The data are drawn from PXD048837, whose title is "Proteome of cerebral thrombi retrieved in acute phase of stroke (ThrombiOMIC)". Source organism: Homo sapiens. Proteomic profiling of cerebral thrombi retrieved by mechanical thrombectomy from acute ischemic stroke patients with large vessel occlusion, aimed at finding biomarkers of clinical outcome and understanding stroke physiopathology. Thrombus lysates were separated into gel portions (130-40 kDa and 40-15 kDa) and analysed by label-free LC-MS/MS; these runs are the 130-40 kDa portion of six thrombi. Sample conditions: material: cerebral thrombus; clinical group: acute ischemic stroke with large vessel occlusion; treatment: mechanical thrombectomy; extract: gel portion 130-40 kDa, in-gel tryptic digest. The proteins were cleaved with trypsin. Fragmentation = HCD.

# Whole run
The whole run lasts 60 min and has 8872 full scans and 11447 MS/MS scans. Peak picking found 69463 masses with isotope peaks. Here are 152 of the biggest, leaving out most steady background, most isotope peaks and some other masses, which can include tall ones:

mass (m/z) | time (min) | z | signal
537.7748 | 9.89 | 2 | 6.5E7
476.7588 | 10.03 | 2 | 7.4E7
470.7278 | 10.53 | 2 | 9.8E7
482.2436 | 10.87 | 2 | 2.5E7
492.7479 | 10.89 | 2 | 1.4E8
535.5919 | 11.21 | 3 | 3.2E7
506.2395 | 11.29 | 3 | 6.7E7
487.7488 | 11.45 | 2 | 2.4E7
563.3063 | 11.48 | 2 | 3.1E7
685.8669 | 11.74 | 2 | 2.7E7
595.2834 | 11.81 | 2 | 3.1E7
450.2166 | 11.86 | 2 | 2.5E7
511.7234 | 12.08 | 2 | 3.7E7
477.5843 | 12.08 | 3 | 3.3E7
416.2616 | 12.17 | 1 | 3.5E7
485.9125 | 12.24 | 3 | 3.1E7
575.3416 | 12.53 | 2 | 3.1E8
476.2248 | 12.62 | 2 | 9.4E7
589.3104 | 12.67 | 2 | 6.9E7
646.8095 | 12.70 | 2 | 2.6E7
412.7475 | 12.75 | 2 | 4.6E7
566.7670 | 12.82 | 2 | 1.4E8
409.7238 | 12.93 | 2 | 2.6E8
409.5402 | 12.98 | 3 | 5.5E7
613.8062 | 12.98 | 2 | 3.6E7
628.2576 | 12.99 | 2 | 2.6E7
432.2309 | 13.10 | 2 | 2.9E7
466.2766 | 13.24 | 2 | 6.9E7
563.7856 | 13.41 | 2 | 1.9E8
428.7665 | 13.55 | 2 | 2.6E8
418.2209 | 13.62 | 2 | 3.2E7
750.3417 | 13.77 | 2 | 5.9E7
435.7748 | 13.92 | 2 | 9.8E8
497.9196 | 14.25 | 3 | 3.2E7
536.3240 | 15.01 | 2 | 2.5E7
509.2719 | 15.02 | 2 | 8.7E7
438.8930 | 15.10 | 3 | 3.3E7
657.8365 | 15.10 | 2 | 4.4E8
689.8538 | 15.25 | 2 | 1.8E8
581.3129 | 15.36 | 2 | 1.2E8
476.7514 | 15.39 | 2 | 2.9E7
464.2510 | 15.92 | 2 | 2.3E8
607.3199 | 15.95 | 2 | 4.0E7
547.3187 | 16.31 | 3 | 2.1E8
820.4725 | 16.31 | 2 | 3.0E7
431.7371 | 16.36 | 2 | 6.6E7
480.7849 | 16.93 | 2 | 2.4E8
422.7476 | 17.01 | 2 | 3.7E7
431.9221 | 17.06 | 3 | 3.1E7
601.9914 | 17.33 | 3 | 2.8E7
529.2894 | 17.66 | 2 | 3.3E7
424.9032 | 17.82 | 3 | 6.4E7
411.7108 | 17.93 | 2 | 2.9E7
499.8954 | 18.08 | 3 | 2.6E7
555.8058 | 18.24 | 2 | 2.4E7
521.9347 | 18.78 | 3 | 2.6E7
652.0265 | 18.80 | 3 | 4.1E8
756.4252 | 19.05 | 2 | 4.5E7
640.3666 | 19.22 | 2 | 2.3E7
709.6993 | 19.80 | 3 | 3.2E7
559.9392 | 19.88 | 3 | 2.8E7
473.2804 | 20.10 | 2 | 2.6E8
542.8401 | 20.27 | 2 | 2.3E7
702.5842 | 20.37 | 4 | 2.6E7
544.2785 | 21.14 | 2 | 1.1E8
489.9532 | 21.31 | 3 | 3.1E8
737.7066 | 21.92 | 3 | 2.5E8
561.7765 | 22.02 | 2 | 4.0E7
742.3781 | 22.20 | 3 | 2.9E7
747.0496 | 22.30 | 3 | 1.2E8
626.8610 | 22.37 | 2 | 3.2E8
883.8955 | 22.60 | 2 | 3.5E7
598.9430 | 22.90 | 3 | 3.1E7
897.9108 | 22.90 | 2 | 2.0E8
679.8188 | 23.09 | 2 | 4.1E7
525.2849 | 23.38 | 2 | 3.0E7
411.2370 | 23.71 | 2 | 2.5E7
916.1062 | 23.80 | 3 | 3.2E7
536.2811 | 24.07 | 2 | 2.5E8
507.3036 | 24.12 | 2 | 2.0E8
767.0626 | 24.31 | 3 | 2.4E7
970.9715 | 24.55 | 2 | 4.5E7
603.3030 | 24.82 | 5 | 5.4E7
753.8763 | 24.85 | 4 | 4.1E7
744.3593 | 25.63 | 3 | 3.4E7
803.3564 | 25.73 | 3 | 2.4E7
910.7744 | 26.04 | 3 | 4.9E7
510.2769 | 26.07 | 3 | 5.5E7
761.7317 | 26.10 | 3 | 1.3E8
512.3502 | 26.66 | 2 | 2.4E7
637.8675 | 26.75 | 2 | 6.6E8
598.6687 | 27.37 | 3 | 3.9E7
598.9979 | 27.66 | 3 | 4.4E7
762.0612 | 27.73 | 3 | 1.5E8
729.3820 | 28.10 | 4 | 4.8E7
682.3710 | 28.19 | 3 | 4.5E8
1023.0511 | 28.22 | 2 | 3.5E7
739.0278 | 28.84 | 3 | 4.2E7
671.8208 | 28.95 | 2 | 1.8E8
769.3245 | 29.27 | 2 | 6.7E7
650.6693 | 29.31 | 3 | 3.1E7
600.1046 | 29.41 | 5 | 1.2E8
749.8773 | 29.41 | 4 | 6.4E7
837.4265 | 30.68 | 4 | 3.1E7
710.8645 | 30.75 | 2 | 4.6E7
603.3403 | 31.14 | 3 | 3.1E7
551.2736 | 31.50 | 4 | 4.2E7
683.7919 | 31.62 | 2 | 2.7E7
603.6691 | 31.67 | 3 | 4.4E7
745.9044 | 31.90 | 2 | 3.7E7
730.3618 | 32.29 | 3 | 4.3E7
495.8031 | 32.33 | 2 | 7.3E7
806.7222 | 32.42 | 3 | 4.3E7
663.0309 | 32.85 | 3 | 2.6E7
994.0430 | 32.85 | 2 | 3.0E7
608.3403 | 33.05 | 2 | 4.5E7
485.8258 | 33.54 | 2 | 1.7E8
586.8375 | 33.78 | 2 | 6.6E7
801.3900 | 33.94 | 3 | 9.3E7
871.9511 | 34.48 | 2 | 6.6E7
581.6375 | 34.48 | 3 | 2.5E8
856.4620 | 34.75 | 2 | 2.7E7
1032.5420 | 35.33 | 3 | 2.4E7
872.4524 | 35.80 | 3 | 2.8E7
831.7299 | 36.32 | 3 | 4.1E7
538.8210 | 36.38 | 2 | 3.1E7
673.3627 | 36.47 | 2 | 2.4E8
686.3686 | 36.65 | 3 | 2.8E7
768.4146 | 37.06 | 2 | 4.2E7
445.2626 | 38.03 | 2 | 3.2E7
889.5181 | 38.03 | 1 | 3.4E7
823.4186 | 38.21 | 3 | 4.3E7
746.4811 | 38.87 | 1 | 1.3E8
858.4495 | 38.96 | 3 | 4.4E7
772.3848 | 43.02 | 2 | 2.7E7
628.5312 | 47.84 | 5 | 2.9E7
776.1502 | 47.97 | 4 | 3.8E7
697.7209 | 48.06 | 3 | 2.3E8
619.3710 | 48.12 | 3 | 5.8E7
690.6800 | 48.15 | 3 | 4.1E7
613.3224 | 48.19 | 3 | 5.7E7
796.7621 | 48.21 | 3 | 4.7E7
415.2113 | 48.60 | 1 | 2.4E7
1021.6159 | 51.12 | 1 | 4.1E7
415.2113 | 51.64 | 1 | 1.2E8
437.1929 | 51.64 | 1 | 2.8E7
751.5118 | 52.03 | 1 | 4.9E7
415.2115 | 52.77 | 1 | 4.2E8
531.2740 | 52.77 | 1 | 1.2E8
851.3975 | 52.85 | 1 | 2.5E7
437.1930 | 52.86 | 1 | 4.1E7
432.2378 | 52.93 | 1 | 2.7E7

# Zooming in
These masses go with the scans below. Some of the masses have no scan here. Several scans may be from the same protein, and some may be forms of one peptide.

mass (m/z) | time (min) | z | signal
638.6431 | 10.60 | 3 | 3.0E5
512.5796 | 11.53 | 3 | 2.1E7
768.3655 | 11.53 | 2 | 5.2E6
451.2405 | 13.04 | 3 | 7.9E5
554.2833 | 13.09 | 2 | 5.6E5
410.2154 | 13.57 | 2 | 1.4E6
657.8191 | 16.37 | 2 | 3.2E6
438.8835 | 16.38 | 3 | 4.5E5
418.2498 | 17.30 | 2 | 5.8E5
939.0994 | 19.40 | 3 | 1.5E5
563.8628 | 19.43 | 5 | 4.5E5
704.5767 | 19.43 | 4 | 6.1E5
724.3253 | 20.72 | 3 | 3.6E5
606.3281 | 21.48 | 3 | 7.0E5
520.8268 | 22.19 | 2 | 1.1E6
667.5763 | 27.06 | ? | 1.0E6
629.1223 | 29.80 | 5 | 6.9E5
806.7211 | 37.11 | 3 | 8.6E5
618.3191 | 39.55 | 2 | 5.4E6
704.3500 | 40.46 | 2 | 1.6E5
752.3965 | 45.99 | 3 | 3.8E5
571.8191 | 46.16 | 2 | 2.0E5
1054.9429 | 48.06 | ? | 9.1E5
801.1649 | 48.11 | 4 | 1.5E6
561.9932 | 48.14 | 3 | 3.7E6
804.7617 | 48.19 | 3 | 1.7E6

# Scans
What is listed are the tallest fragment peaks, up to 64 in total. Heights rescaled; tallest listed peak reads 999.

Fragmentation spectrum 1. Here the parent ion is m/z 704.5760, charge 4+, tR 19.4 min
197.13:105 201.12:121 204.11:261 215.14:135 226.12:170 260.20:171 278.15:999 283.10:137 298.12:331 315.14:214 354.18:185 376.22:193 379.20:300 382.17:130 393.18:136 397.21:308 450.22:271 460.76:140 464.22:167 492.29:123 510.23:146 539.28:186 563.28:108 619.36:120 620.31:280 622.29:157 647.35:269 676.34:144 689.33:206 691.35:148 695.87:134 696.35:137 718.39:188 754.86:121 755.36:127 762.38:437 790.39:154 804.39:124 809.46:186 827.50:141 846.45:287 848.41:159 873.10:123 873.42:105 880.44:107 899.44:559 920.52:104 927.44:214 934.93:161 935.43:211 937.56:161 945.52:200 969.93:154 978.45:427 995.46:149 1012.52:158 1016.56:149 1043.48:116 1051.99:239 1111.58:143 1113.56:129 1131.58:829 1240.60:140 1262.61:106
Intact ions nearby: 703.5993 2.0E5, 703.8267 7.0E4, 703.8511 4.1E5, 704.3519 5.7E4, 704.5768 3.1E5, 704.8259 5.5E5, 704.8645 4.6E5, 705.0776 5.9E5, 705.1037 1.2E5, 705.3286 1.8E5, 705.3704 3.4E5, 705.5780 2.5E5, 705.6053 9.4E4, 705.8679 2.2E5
Peaks accounted for: 226.12 y(5)(3+); 298.12 b(2)-NH3; 315.14 b(2); 376.22 y(3); 393.18 int YTQ; 464.22 y(7)(2+); 539.28 y(4); 676.34 y(5); 689.33 y(11)(2+); 754.86 y(12)(2+); 755.36 y(12)(2+) iso1; 790.39 y(6); 804.39 y(13)(2+); 927.44 y(7); 934.93 y(15)(2+); 935.43 y(15)(2+) iso1; 969.93 y(16)-NH3(2+); 978.45 y(16)(2+); 1043.48 y(17)-NH3(2+); 1051.99 y(17)(2+); 1111.58 y(9); 1240.60 y(10)
Putative peptide: WQQGNVFSC(pam)SVMHEALHNHYTQK
Confidence: high, 99%

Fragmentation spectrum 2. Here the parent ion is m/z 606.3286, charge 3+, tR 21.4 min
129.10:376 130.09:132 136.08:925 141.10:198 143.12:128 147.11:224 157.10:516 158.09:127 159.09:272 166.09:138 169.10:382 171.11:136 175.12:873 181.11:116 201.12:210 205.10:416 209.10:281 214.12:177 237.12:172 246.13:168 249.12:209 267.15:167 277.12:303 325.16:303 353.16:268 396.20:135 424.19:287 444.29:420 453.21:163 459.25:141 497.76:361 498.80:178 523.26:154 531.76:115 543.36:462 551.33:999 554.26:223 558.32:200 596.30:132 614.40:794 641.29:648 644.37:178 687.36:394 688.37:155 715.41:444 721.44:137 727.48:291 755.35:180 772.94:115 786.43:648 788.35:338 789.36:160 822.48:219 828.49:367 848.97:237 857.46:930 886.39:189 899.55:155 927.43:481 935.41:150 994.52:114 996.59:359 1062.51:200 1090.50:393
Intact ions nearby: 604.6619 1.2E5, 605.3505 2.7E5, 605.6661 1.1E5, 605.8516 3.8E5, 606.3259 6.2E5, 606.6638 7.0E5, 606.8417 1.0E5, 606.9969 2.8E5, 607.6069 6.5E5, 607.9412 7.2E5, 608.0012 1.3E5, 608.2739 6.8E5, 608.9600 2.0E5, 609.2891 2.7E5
Peaks accounted for: 136.08 imm Y; 158.09 y(1)-NH3; 175.12 y(1); 246.13 a(2); 444.29 y(4); 543.36 y(5); 614.40 y(6); 727.48 y(7); 927.43 b(8); 1062.51 a(9); 1090.50 b(9)
Putative peptide: C(pam)VDRPVEGYLAVAVVR
Confidence: fairly high, 90%

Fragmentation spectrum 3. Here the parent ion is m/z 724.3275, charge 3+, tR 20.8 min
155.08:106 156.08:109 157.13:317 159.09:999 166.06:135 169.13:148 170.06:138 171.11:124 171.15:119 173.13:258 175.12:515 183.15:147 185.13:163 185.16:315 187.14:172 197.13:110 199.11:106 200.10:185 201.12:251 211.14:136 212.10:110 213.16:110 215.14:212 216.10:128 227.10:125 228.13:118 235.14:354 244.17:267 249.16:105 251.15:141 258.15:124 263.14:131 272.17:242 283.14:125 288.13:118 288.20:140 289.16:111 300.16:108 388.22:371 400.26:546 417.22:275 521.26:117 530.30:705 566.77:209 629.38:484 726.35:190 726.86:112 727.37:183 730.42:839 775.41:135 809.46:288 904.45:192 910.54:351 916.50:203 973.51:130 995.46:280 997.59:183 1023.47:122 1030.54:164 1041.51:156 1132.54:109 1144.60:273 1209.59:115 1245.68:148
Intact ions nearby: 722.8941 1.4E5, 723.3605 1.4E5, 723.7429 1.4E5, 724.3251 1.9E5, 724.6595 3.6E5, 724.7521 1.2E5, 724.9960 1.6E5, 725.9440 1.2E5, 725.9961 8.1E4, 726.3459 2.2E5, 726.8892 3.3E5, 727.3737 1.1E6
Peaks accounted for: 159.09 imm W; 175.12 y(1); 235.14 a(2); 263.14 b(2); 289.16 y(2); 417.22 y(3); 530.30 y(4); 629.38 y(5); 730.42 y(6); 916.50 y(7); 1030.54 y(9)
Putative peptide: VYC(pam)DMNTENGGWTVIQNR
Confidence: high, 99%

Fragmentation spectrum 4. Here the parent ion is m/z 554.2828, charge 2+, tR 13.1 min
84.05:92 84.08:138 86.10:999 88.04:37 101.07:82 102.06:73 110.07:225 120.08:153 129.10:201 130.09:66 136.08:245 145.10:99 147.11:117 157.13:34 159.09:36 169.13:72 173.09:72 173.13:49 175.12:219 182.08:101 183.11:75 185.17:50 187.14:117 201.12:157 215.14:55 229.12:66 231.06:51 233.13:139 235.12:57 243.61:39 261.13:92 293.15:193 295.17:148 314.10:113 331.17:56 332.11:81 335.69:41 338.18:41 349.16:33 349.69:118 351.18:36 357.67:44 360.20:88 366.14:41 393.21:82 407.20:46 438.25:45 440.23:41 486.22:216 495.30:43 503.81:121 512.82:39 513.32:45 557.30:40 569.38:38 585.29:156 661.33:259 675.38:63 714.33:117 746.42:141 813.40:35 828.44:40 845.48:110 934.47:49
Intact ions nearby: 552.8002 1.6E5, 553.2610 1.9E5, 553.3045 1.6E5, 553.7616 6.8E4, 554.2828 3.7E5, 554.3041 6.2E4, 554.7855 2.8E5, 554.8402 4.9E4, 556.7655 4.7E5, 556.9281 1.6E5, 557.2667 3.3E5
Peaks accounted for: none
Putative peptide: no peptide assigned

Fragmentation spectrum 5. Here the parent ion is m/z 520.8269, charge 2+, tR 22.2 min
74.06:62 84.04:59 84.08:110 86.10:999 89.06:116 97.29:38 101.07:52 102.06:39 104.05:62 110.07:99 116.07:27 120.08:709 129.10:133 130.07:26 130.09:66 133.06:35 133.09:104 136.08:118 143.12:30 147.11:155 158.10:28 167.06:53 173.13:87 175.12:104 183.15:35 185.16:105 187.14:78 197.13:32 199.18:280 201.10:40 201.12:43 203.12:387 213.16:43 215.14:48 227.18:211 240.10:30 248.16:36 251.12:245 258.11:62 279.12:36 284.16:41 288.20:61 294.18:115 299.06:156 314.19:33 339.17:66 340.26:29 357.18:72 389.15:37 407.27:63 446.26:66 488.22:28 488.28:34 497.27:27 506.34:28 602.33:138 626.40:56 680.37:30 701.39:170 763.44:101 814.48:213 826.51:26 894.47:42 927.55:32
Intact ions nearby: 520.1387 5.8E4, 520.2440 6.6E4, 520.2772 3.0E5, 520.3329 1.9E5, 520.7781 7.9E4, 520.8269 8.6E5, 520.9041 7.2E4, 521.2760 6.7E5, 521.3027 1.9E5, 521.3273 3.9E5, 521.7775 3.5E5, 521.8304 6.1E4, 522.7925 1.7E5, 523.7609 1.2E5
Peaks accounted for: 84.04 imm E-H2O; 86.10 imm L/I; 102.06 imm E; 158.10 y(1)-NH3; 175.12 y(1); 199.18 a(2); 227.18 b(2); 288.20 y(2); 340.26 b(3); 488.28 y(4); 602.33 y(5); 701.39 y(6); 814.48 y(7)
Putative peptide: LLLVNAELR
Confidence: high, 99%

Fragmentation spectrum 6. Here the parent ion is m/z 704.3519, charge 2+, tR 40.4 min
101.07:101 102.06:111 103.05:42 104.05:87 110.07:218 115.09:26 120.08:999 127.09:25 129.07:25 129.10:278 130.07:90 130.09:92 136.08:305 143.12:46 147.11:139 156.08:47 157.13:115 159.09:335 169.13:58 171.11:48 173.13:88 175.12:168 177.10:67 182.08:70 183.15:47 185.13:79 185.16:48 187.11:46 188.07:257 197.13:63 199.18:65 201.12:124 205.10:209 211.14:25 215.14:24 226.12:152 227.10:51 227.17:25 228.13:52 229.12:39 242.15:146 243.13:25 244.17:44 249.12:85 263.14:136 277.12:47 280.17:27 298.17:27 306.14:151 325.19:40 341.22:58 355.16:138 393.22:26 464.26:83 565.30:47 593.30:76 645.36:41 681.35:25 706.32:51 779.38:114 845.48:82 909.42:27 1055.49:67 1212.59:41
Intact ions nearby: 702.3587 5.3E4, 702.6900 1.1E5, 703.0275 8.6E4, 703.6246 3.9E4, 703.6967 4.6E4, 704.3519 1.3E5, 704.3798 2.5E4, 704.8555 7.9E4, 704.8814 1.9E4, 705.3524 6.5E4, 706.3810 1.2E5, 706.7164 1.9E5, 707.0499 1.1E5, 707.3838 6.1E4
Peaks accounted for: 102.06 imm E; 120.08 imm F; 159.09 imm W; 169.13 a(2); 175.12 y(1); 197.13 b(2); 393.22 y(3); 464.26 y(4); 593.30 y(5); 779.38 y(6); 1055.49 y(8)
Putative peptide: PVGVFEWEAFAR
Confidence: medium, 75%
Other possibilities: something else (very low, 25%)

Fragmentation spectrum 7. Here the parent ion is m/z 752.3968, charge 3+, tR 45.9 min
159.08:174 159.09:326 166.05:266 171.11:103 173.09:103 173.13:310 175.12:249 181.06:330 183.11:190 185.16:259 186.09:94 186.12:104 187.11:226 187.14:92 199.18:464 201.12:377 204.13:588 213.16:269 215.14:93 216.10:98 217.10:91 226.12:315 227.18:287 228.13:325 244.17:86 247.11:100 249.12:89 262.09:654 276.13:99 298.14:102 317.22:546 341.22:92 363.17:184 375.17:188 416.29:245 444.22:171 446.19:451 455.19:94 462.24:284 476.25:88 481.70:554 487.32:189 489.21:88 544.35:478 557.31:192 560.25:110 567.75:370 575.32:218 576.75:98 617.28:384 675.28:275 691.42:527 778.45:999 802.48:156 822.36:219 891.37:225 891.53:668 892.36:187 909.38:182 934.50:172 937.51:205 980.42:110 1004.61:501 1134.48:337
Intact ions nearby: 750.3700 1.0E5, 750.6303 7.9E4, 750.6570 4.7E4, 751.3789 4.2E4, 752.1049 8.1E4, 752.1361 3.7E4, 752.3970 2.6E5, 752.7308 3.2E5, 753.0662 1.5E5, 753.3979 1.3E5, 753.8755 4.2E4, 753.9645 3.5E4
Peaks accounted for: 159.08 int SA; 171.11 int AV; 173.09 int AT; 173.13 int TV-CO; 183.11 int TV-H2O; 185.16 int VL-CO; 186.09 int NA; 186.12 y(2)-H2O; 187.11 y(2)-NH3; 199.18 int LI-CO; 201.12 int TV; 204.13 y(2); 213.16 int VL; 227.18 int LI; 228.13 int IN; 244.17 y(5)(2+); 262.09 b(2); 276.13 int FGA; 317.22 y(3); 341.22 int GAVL; 363.17 int SFGA; 375.17 b(3); 416.29 y(4); 487.32 y(5); 489.21 b(4); 544.35 y(6); 560.25 b(5); 675.28 b(6); 691.42 y(7); 778.45 y(8); 822.36 b(7); 891.37 b(8)-H2O; 891.53 y(9); 892.36 b(8)-NH3; 909.38 b(8); 980.42 b(9); 1004.61 y(10); 1134.48 b(11)-H2O
Putative peptide: NM(ox)INADFSAATVLISFGAVLGK
Confidence: high, 99%

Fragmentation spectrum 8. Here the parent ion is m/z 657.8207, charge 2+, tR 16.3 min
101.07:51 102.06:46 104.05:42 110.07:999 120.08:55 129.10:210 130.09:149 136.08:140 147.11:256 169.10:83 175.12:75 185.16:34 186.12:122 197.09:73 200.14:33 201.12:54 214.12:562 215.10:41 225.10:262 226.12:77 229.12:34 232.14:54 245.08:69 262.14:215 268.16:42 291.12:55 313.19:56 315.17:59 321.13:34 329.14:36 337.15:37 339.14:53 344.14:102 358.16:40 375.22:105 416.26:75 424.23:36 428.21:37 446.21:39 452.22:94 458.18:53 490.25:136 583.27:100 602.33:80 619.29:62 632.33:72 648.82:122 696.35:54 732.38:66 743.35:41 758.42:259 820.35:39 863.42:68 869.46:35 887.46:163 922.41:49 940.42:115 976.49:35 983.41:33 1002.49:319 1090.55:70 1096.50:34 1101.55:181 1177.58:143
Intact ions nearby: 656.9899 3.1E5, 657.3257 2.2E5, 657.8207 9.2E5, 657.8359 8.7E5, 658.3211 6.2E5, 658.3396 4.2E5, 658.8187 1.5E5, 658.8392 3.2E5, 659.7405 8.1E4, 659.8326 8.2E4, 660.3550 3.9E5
Peaks accounted for: 102.06 imm E; 104.05 imm M; 110.07 imm H; 129.10 y(1)-H2O; 130.09 y(1)-NH3; 147.11 y(1); 201.12 int DL-CO; 225.10 b(2); 229.12 int DL; 245.08 int ED; 262.14 y(2); 315.17 int SNL; 321.13 b(3)-H2O; 339.14 b(3); 344.14 int DLD; 358.16 int LED; 375.22 y(3); 446.21 int SNLM; 452.22 b(4); 490.25 y(4); 583.27 b(5); 619.29 y(5); 648.82 precursor-H2O(2+); 696.35 b(6); 732.38 y(6); 863.42 y(7); 922.41 b(8)-H2O; 940.42 b(8); 976.49 y(8); 1090.55 y(9); 1177.58 y(10)
Putative peptide: HSNLMLEDLDK
Confidence: high, 99%
Likely also present: VNVDEVGGEALGR, charge 2, m/z 657.84; its peaks: 175.12 y(1); 214.12 b(2); 232.14 y(2); 313.19 b(3); 416.26 y(4); 428.21 b(4); 602.33 y(6); 758.42 y(8); 887.46 y(9); 1002.49 y(10); 1101.55 y(11)

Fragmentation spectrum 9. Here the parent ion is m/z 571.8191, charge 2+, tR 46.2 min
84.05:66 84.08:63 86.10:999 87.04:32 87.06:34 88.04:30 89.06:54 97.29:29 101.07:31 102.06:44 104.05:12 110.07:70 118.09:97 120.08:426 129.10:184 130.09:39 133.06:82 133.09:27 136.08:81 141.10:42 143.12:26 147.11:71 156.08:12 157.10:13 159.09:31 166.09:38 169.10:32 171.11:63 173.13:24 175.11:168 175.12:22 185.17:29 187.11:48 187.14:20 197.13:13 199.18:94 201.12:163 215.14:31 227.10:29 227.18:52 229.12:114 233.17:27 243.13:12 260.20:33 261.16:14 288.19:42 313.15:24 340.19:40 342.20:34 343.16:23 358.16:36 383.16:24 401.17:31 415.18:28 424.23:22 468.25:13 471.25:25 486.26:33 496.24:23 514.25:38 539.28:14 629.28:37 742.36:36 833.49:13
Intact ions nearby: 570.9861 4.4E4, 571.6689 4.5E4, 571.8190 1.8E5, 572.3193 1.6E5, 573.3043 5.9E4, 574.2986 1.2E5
Peaks accounted for: 84.05 imm E-H2O; 86.10 imm L/I; 88.04 a(1); 102.06 imm E; 118.09 y(1); 143.12 int LG-CO; 157.10 y(2)-H2O; 171.11 int LG; 175.11 y(2); 199.18 int II-CO; 201.12 a(2); 215.14 int LE-CO; 227.18 int II; 229.12 b(2); 243.13 int LE; 288.19 y(3); 342.20 int DII; 358.16 b(3); 401.17 int EGVD; 415.18 b(4); 486.26 a(5); 496.24 b(5)-H2O; 514.25 b(5); 629.28 b(6); 742.36 b(7)
Putative peptide: DLEGVDIILGV
Confidence: high, 99%

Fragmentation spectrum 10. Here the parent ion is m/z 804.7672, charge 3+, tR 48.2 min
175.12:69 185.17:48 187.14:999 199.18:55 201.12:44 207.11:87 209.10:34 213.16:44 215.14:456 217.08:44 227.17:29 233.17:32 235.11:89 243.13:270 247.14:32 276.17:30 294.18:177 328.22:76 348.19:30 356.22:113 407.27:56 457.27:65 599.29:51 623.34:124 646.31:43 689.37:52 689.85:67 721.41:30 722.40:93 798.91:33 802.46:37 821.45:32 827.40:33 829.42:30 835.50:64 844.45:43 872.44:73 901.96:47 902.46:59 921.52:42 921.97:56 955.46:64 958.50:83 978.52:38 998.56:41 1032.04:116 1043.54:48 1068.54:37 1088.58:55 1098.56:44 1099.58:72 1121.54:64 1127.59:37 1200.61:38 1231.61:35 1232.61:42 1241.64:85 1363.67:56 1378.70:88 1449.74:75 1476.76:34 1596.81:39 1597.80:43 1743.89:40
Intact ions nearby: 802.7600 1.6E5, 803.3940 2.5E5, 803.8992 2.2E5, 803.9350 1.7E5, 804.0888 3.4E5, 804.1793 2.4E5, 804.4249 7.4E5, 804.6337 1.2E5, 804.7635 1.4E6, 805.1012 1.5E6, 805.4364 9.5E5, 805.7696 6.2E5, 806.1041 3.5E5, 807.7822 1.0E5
Peaks accounted for: 185.17 int IV-CO; 187.14 a(2); 199.18 int IL-CO; 209.10 int AH; 213.16 int IV; 215.14 b(2); 217.08 int SE; 227.17 int IL; 243.13 int LE; 247.14 int VF; 276.17 y(2)-H2O; 294.18 y(2); 328.22 b(3); 356.22 int ILE; 407.27 y(3); 457.27 b(4); 623.34 y(5); 689.85 y(11)(2+); 798.91 y(13)(2+); 835.50 y(7); 872.44 y(14)(2+); 921.97 y(15)(2+); 978.52 y(16)(2+); 998.56 y(8); 1099.58 y(18)(2+); 1127.59 y(9); 1241.64 y(10); 1378.70 y(11); 1449.74 y(12); 1596.81 y(13); 1597.80 y(13) iso1; 1743.89 y(14)
Putative peptide: TILEIVFFAHNEYLVSEIFK
Confidence: high, 99%

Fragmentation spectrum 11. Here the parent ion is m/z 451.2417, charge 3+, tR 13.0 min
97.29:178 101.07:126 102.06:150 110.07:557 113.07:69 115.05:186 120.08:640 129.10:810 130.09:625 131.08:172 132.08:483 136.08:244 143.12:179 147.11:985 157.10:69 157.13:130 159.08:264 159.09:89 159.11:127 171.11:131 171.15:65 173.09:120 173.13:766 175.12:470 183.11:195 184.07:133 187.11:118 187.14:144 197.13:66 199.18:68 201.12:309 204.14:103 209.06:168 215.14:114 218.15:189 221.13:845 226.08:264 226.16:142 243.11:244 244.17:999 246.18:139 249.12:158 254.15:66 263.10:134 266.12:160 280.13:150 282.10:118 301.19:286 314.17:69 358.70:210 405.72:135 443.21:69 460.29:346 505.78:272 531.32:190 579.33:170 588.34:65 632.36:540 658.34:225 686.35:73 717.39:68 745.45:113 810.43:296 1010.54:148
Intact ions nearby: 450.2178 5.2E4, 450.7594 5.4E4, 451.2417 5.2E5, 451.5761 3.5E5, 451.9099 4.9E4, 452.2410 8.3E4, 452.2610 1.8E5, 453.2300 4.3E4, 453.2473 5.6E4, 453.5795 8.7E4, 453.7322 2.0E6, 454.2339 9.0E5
Peaks accounted for: 129.10 y(1)-H2O; 130.09 y(1)-NH3; 136.08 imm Y; 147.11 y(1); 157.10 y(3)-H2O(2+); 173.13 a(2); 183.11 b(2)-H2O; 201.12 b(2); 226.16 y(2)-H2O; 244.17 y(2); 314.17 y(3)-NH3
Putative peptide: VTGSAITDLYSPK
Confidence: low, 50%
Other possibilities: something else (low, 50%)

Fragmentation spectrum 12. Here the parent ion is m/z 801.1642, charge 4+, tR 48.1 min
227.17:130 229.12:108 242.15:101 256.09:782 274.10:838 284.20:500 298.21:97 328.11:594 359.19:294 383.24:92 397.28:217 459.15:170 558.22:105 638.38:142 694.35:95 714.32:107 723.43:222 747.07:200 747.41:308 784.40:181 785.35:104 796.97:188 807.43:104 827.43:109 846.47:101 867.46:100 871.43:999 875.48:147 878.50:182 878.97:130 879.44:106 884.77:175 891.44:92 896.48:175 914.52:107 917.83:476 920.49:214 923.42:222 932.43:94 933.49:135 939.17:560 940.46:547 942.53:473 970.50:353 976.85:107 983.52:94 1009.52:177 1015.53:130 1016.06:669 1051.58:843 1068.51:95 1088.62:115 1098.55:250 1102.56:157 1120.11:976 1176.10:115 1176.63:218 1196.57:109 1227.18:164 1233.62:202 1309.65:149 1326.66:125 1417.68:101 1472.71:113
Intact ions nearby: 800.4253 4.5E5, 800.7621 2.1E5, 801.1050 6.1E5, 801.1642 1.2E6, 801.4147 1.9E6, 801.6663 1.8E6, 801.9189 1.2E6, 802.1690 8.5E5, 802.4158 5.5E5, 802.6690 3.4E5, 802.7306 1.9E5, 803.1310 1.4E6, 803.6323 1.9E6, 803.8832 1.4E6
Peaks accounted for: 227.17 int IL; 229.12 int DI; 242.15 int IGA; 256.09 b(3)-H2O; 274.10 b(3); 284.20 int LAV; 638.38 y(12)(2+); 723.43 y(14)(2+); 747.07 y(21)(3+); 747.41 y(21)(3+) iso1; 796.97 y(15)(2+); 867.46 y(24)(3+); 878.50 y(16)(2+); 896.48 y(25)(3+); 939.17 y(27)(3+); 942.53 y(18)(2+); 976.85 y(28)(3+); 1016.06 y(19)(2+); 1051.58 y(20)(2+); 1088.62 y(10)-NH3; 1120.11 y(21)(2+); 1176.63 y(22)(2+); 1227.18 y(23)(2+)
Putative peptide: ASDIGASM(ox)TIHAFGAYFGLAVAGILYRSGLR
Confidence: fairly high, 90%

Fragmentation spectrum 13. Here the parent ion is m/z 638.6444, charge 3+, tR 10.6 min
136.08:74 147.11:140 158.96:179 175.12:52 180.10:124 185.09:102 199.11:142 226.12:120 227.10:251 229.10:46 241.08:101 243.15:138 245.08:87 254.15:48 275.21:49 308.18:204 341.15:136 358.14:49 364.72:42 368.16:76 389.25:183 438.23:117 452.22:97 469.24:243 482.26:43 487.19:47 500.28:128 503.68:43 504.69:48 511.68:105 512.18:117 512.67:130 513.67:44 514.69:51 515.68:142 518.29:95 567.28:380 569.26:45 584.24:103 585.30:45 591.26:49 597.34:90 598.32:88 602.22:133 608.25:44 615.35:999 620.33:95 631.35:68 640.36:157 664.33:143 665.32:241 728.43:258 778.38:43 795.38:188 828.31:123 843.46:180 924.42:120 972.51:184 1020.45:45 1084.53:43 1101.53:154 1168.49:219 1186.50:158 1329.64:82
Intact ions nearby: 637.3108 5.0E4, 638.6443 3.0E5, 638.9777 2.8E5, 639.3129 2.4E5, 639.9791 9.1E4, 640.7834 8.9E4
Peaks accounted for: 147.11 y(1); 180.10 b(3)(2+); 199.11 int PE-CO; 227.10 int PE; 229.10 int PM; 243.15 int NK; 245.08 int ED; 275.21 y(2); 308.18 y(5)(2+); 341.15 int PEN; 358.14 int EPM; 364.72 y(6)(2+); 389.25 y(3); 438.23 b(4)-H2O; 469.24 int PENK; 500.28 y(4)-H2O; 518.29 y(4); 567.28 b(5)-H2O; 584.24 int PEPME; 585.30 b(5); 597.34 y(5)-H2O; 598.32 y(5)-NH3; 602.22 int PMEED; 615.35 y(5); 664.33 b(6)-H2O; 665.32 y(11)(2+); 728.43 y(6); 778.38 y(13)(2+); 795.38 b(7)-H2O; 843.46 y(7); 924.42 b(8)-H2O; 972.51 y(8); 1084.53 y(9)-NH3; 1101.53 y(9); 1168.49 b(10)-H2O; 1186.50 b(10); 1329.64 y(11)
Putative peptide: ETKPEPMEEDLPENKK
Confidence: high, 99%

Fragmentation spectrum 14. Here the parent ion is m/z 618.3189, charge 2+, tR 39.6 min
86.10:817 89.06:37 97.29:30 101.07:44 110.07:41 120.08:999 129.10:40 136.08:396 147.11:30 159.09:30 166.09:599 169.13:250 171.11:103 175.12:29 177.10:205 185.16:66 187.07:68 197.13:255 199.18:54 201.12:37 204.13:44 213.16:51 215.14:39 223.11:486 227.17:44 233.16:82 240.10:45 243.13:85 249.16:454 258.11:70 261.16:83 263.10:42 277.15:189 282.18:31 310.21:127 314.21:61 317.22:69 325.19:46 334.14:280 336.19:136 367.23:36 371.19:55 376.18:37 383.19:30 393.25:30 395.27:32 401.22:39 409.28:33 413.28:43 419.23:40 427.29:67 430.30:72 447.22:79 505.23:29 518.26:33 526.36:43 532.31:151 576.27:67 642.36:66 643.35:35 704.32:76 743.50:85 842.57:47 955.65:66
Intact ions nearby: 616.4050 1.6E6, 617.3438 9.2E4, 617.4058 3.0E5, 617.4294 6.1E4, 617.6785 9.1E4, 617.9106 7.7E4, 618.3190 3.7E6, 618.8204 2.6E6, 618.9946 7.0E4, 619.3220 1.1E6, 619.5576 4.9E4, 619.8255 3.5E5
Peaks accounted for: none
Putative peptide: no reliable match

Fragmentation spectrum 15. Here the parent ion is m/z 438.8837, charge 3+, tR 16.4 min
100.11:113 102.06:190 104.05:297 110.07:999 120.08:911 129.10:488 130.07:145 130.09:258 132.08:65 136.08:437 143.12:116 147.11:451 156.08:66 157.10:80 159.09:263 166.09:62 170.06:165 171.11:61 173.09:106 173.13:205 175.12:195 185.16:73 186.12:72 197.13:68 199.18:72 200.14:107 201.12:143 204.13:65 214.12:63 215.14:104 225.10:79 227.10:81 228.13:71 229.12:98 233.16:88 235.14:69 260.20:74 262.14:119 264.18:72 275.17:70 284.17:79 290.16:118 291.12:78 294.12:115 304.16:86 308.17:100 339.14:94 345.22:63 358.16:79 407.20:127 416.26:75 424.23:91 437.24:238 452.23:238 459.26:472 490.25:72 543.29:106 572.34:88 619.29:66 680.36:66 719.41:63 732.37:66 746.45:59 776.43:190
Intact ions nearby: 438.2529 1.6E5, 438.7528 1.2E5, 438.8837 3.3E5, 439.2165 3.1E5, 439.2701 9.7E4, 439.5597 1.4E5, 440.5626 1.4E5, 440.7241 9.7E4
The same neutral mass as scan 8, at another charge and at about the same time. Recurring here: that scan's b(2), b(3), b(4), y(1), y(2), y(4), y(5) and y(6).
Peaks accounted for: 102.06 imm E; 104.05 imm M; 110.07 imm H; 129.10 y(1)-H2O; 130.09 y(1)-NH3; 147.11 y(1); 225.10 b(2); 262.14 y(2); 339.14 b(3); 358.16 int LED; 424.23 a(4); 452.23 b(4); 490.25 y(4); 619.29 y(5); 732.37 y(6)
Putative peptide: HSNLMLEDLDK
Confidence: high, 99%
Likely also present: VGFLPSAGK, charge 2, m/z 438.25; its peaks: 157.10 b(2); 204.13 y(2); 275.17 y(3); 304.16 b(3); 459.26 y(5); 572.34 y(6); 719.41 y(7); 776.43 y(8)

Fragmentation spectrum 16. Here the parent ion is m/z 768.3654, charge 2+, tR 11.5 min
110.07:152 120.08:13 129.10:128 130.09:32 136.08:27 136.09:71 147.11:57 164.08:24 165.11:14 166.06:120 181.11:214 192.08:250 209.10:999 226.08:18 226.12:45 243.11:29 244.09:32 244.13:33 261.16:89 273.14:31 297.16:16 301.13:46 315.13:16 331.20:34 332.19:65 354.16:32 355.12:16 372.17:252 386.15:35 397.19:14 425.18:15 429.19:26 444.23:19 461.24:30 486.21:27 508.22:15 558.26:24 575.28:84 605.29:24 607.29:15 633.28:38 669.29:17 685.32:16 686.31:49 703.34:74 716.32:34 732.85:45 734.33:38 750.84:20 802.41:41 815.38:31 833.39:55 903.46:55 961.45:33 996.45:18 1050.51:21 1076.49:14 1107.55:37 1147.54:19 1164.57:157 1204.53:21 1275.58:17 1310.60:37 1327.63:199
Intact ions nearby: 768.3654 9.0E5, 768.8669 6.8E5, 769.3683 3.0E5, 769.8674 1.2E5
Peaks accounted for: 110.07 imm H; 120.08 imm F; 129.10 y(1)-H2O; 130.09 y(1)-NH3; 136.08 imm Y; 147.11 y(1); 181.11 a(2); 209.10 b(2); 226.08 int NE-H2O; 243.11 int QN; 244.09 int NE; 244.13 y(2)-NH3; 261.16 y(2); 273.14 int HY-CO; 301.13 int HY; 315.13 int NEA; 332.19 y(3); 354.16 b(3)-H2O; 372.17 b(3); 429.19 b(4); 461.24 y(4); 486.21 b(5); 558.26 y(5)-NH3; 575.28 y(5); 605.29 a(6); 633.28 b(6); 685.32 y(6)-H2O; 686.31 y(6)-NH3; 703.34 y(6); 716.32 b(7)-H2O; 732.85 y(13)(2+); 734.33 b(7); 802.41 y(7); 815.38 b(8)-H2O; 833.39 b(8); 903.46 y(8); 961.45 b(9); 1050.51 y(9); 1107.55 y(10); 1147.54 y(11)-NH3; 1164.57 y(11); 1204.53 b(11); 1275.58 b(12); 1310.60 y(12)-NH3; 1327.63 y(12)
Putative peptide: AHYGGFTVQNEANK
Confidence: high, 99%

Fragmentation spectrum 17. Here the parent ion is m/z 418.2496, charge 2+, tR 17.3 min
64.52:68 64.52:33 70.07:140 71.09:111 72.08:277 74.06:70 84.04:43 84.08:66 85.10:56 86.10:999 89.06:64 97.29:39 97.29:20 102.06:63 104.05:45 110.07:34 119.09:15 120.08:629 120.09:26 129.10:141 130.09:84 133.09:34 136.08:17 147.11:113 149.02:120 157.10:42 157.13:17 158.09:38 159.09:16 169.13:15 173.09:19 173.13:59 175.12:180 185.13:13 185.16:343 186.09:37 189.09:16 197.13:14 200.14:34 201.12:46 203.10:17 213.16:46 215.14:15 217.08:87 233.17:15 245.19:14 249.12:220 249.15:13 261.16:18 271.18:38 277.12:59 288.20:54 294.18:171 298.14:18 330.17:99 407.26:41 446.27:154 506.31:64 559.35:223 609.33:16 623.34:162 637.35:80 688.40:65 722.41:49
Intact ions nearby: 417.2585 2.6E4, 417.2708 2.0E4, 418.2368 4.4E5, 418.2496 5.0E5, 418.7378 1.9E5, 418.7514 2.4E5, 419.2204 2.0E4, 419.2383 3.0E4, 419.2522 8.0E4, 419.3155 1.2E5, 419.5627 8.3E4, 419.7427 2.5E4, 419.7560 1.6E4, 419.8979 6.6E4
Compared with scan 10, this peptide measures about 1576.80 Da lighter. Recurring here: scan 10's y(2), y(3) and y(5).
Peaks accounted for: 72.08 imm V; 84.04 imm E-H2O; 84.08 imm K-NH3; 86.10 imm L/I; 102.06 imm E; 120.08 imm F; 129.10 y(1)-H2O; 130.09 y(1)-NH3; 147.11 y(1); 185.16 a(2); 189.09 int SE-CO; 213.16 b(2); 217.08 int SE; 233.17 int IF-CO; 261.16 int IF; 294.18 y(2); 330.17 int SEI; 407.26 y(3); 623.34 y(5); 722.41 y(6)
Putative peptide: LVSEIFK
Confidence: medium, 70%
Other possibilities: something else (very low, 30%)

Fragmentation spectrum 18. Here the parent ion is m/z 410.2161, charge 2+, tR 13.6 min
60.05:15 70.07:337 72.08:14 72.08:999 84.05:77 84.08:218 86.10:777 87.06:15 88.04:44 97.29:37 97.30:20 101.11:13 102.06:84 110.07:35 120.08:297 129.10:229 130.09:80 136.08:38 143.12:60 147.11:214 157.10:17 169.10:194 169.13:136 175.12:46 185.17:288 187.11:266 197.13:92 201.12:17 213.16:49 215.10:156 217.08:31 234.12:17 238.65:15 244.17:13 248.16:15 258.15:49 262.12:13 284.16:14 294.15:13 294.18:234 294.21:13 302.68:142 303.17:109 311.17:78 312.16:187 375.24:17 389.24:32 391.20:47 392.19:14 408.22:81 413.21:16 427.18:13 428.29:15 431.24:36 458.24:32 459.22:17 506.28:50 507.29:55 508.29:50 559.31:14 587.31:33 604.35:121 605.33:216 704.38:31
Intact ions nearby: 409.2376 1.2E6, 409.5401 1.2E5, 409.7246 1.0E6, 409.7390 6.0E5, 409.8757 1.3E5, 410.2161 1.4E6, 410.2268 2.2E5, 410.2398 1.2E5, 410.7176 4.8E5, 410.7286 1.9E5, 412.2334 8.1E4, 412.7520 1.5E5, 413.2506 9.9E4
Peaks accounted for: 70.07 imm P; 72.08 imm V; 84.08 imm K-NH3; 88.04 a(1); 101.11 imm K; 129.10 y(1)-H2O; 130.09 y(1)-NH3; 136.08 imm Y; 147.11 y(1); 169.13 int VP-CO; 187.11 a(2); 197.13 int VP; 215.10 b(2); 244.17 y(2); 284.16 a(3); 294.15 b(3)-H2O; 303.17 y(5)(2+); 312.16 b(3); 413.21 b(4); 459.22 int PTYP; 508.29 y(4); 605.33 y(5)
Putative peptide: DVPTYPK
Confidence: fairly high, 90%

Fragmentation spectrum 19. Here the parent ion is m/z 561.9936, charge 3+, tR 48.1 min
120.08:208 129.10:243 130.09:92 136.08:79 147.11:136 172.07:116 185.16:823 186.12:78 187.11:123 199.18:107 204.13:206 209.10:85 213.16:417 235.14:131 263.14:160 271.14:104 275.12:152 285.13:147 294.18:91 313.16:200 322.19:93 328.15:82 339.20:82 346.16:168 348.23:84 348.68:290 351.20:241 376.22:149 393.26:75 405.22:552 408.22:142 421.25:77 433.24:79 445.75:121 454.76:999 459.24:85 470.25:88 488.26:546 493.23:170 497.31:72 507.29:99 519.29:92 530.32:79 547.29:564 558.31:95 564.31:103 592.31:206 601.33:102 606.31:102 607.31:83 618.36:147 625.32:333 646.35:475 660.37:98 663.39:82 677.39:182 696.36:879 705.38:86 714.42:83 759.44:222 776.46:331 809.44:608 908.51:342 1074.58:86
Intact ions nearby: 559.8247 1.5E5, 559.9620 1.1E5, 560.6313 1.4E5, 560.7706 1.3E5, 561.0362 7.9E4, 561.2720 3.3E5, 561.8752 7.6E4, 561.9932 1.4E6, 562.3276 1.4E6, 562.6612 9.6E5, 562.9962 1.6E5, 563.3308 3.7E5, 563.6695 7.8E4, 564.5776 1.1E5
Peaks accounted for: 120.08 imm F; 129.10 y(1)-H2O; 130.09 y(1)-NH3; 147.11 y(1); 209.10 b(2); 322.19 b(3); 339.20 y(6)(2+); 445.75 b(8)-H2O(2+); 454.76 b(8)(2+); 547.29 y(5)-NH3; 564.31 y(5); 660.37 y(6)-NH3; 677.39 y(6); 759.44 y(7)-NH3; 776.46 y(7); 908.51 b(8)
Putative peptide: HALSIWLSVIVFGNK
Confidence: fairly high, 85%
Other possibilities: something else (very low, 15%)

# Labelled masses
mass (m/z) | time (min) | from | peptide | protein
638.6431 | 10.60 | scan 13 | ETKPEPMEEDLPENKK | STIP1
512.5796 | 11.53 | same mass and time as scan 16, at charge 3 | AHYGGFTVQNEANK | FGB
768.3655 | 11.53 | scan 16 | AHYGGFTVQNEANK | FGB
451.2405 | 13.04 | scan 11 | VTGSAITDLYSPK (uncertain) | P4HA3, if the peptide is right
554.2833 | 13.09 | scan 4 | unknown | -
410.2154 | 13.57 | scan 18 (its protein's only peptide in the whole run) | DVPTYPK | PDE9A (rests on one peptide)
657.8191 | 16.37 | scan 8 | HSNLMLEDLDK | EPB41
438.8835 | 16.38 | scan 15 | HSNLMLEDLDK | EPB41
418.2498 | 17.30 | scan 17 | LVSEIFK (uncertain) | RHAG, if the peptide is right
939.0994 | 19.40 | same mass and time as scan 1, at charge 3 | WQQGNVFSC(pam)SVMHEALHNHYTQK | Immunoglobulin gamma-1 heavy chain (P0DOX5) (or a close relative)
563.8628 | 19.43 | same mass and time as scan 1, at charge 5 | WQQGNVFSC(pam)SVMHEALHNHYTQK | Immunoglobulin gamma-1 heavy chain (P0DOX5) (or a close relative)
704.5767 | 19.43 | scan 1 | WQQGNVFSC(pam)SVMHEALHNHYTQK | Immunoglobulin gamma-1 heavy chain (P0DOX5) (or a close relative)
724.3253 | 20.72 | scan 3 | VYC(pam)DMNTENGGWTVIQNR | FGB
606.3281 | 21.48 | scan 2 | C(pam)VDRPVEGYLAVAVVR | LTF
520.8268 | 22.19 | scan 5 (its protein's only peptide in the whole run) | LLLVNAELR | RILP (rests on one peptide)
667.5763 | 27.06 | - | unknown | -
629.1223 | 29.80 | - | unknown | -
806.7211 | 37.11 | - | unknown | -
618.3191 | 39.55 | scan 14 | unknown | -
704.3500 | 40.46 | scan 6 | PVGVFEWEAFAR (uncertain) | PGK1, if the peptide is right
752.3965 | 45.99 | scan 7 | NM(ox)INADFSAATVLISFGAVLGK | RHAG
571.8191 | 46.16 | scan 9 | DLEGVDIILGV | EPB41
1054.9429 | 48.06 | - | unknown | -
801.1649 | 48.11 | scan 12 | ASDIGASM(ox)TIHAFGAYFGLAVAGILYRSGLR | RHAG
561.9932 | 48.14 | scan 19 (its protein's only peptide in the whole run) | HALSIWLSVIVFGNK | SLC35E2B (rests on one peptide)
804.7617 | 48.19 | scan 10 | TILEIVFFAHNEYLVSEIFK | RHAG

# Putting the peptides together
- Scans 3 and 16: 2 peptides of Fibrinogen beta chain (FGB, P02675). These scans cover residues 268-285 and 354-367 of its 491 residues.
- Scans 7, 10 and 12: 3 peptides of Ammonium transporter Rh type A (RHAG, Q02094). These scans cover residues 114-135 and 145-195 of its 409 residues. Scan 17 may belong here too.
- Scans 8, 9 and 15: 2 peptides of Protein 4.1 (EPB41, P11171). These scans cover residues 405-415 and 663-673 of its 864 residues.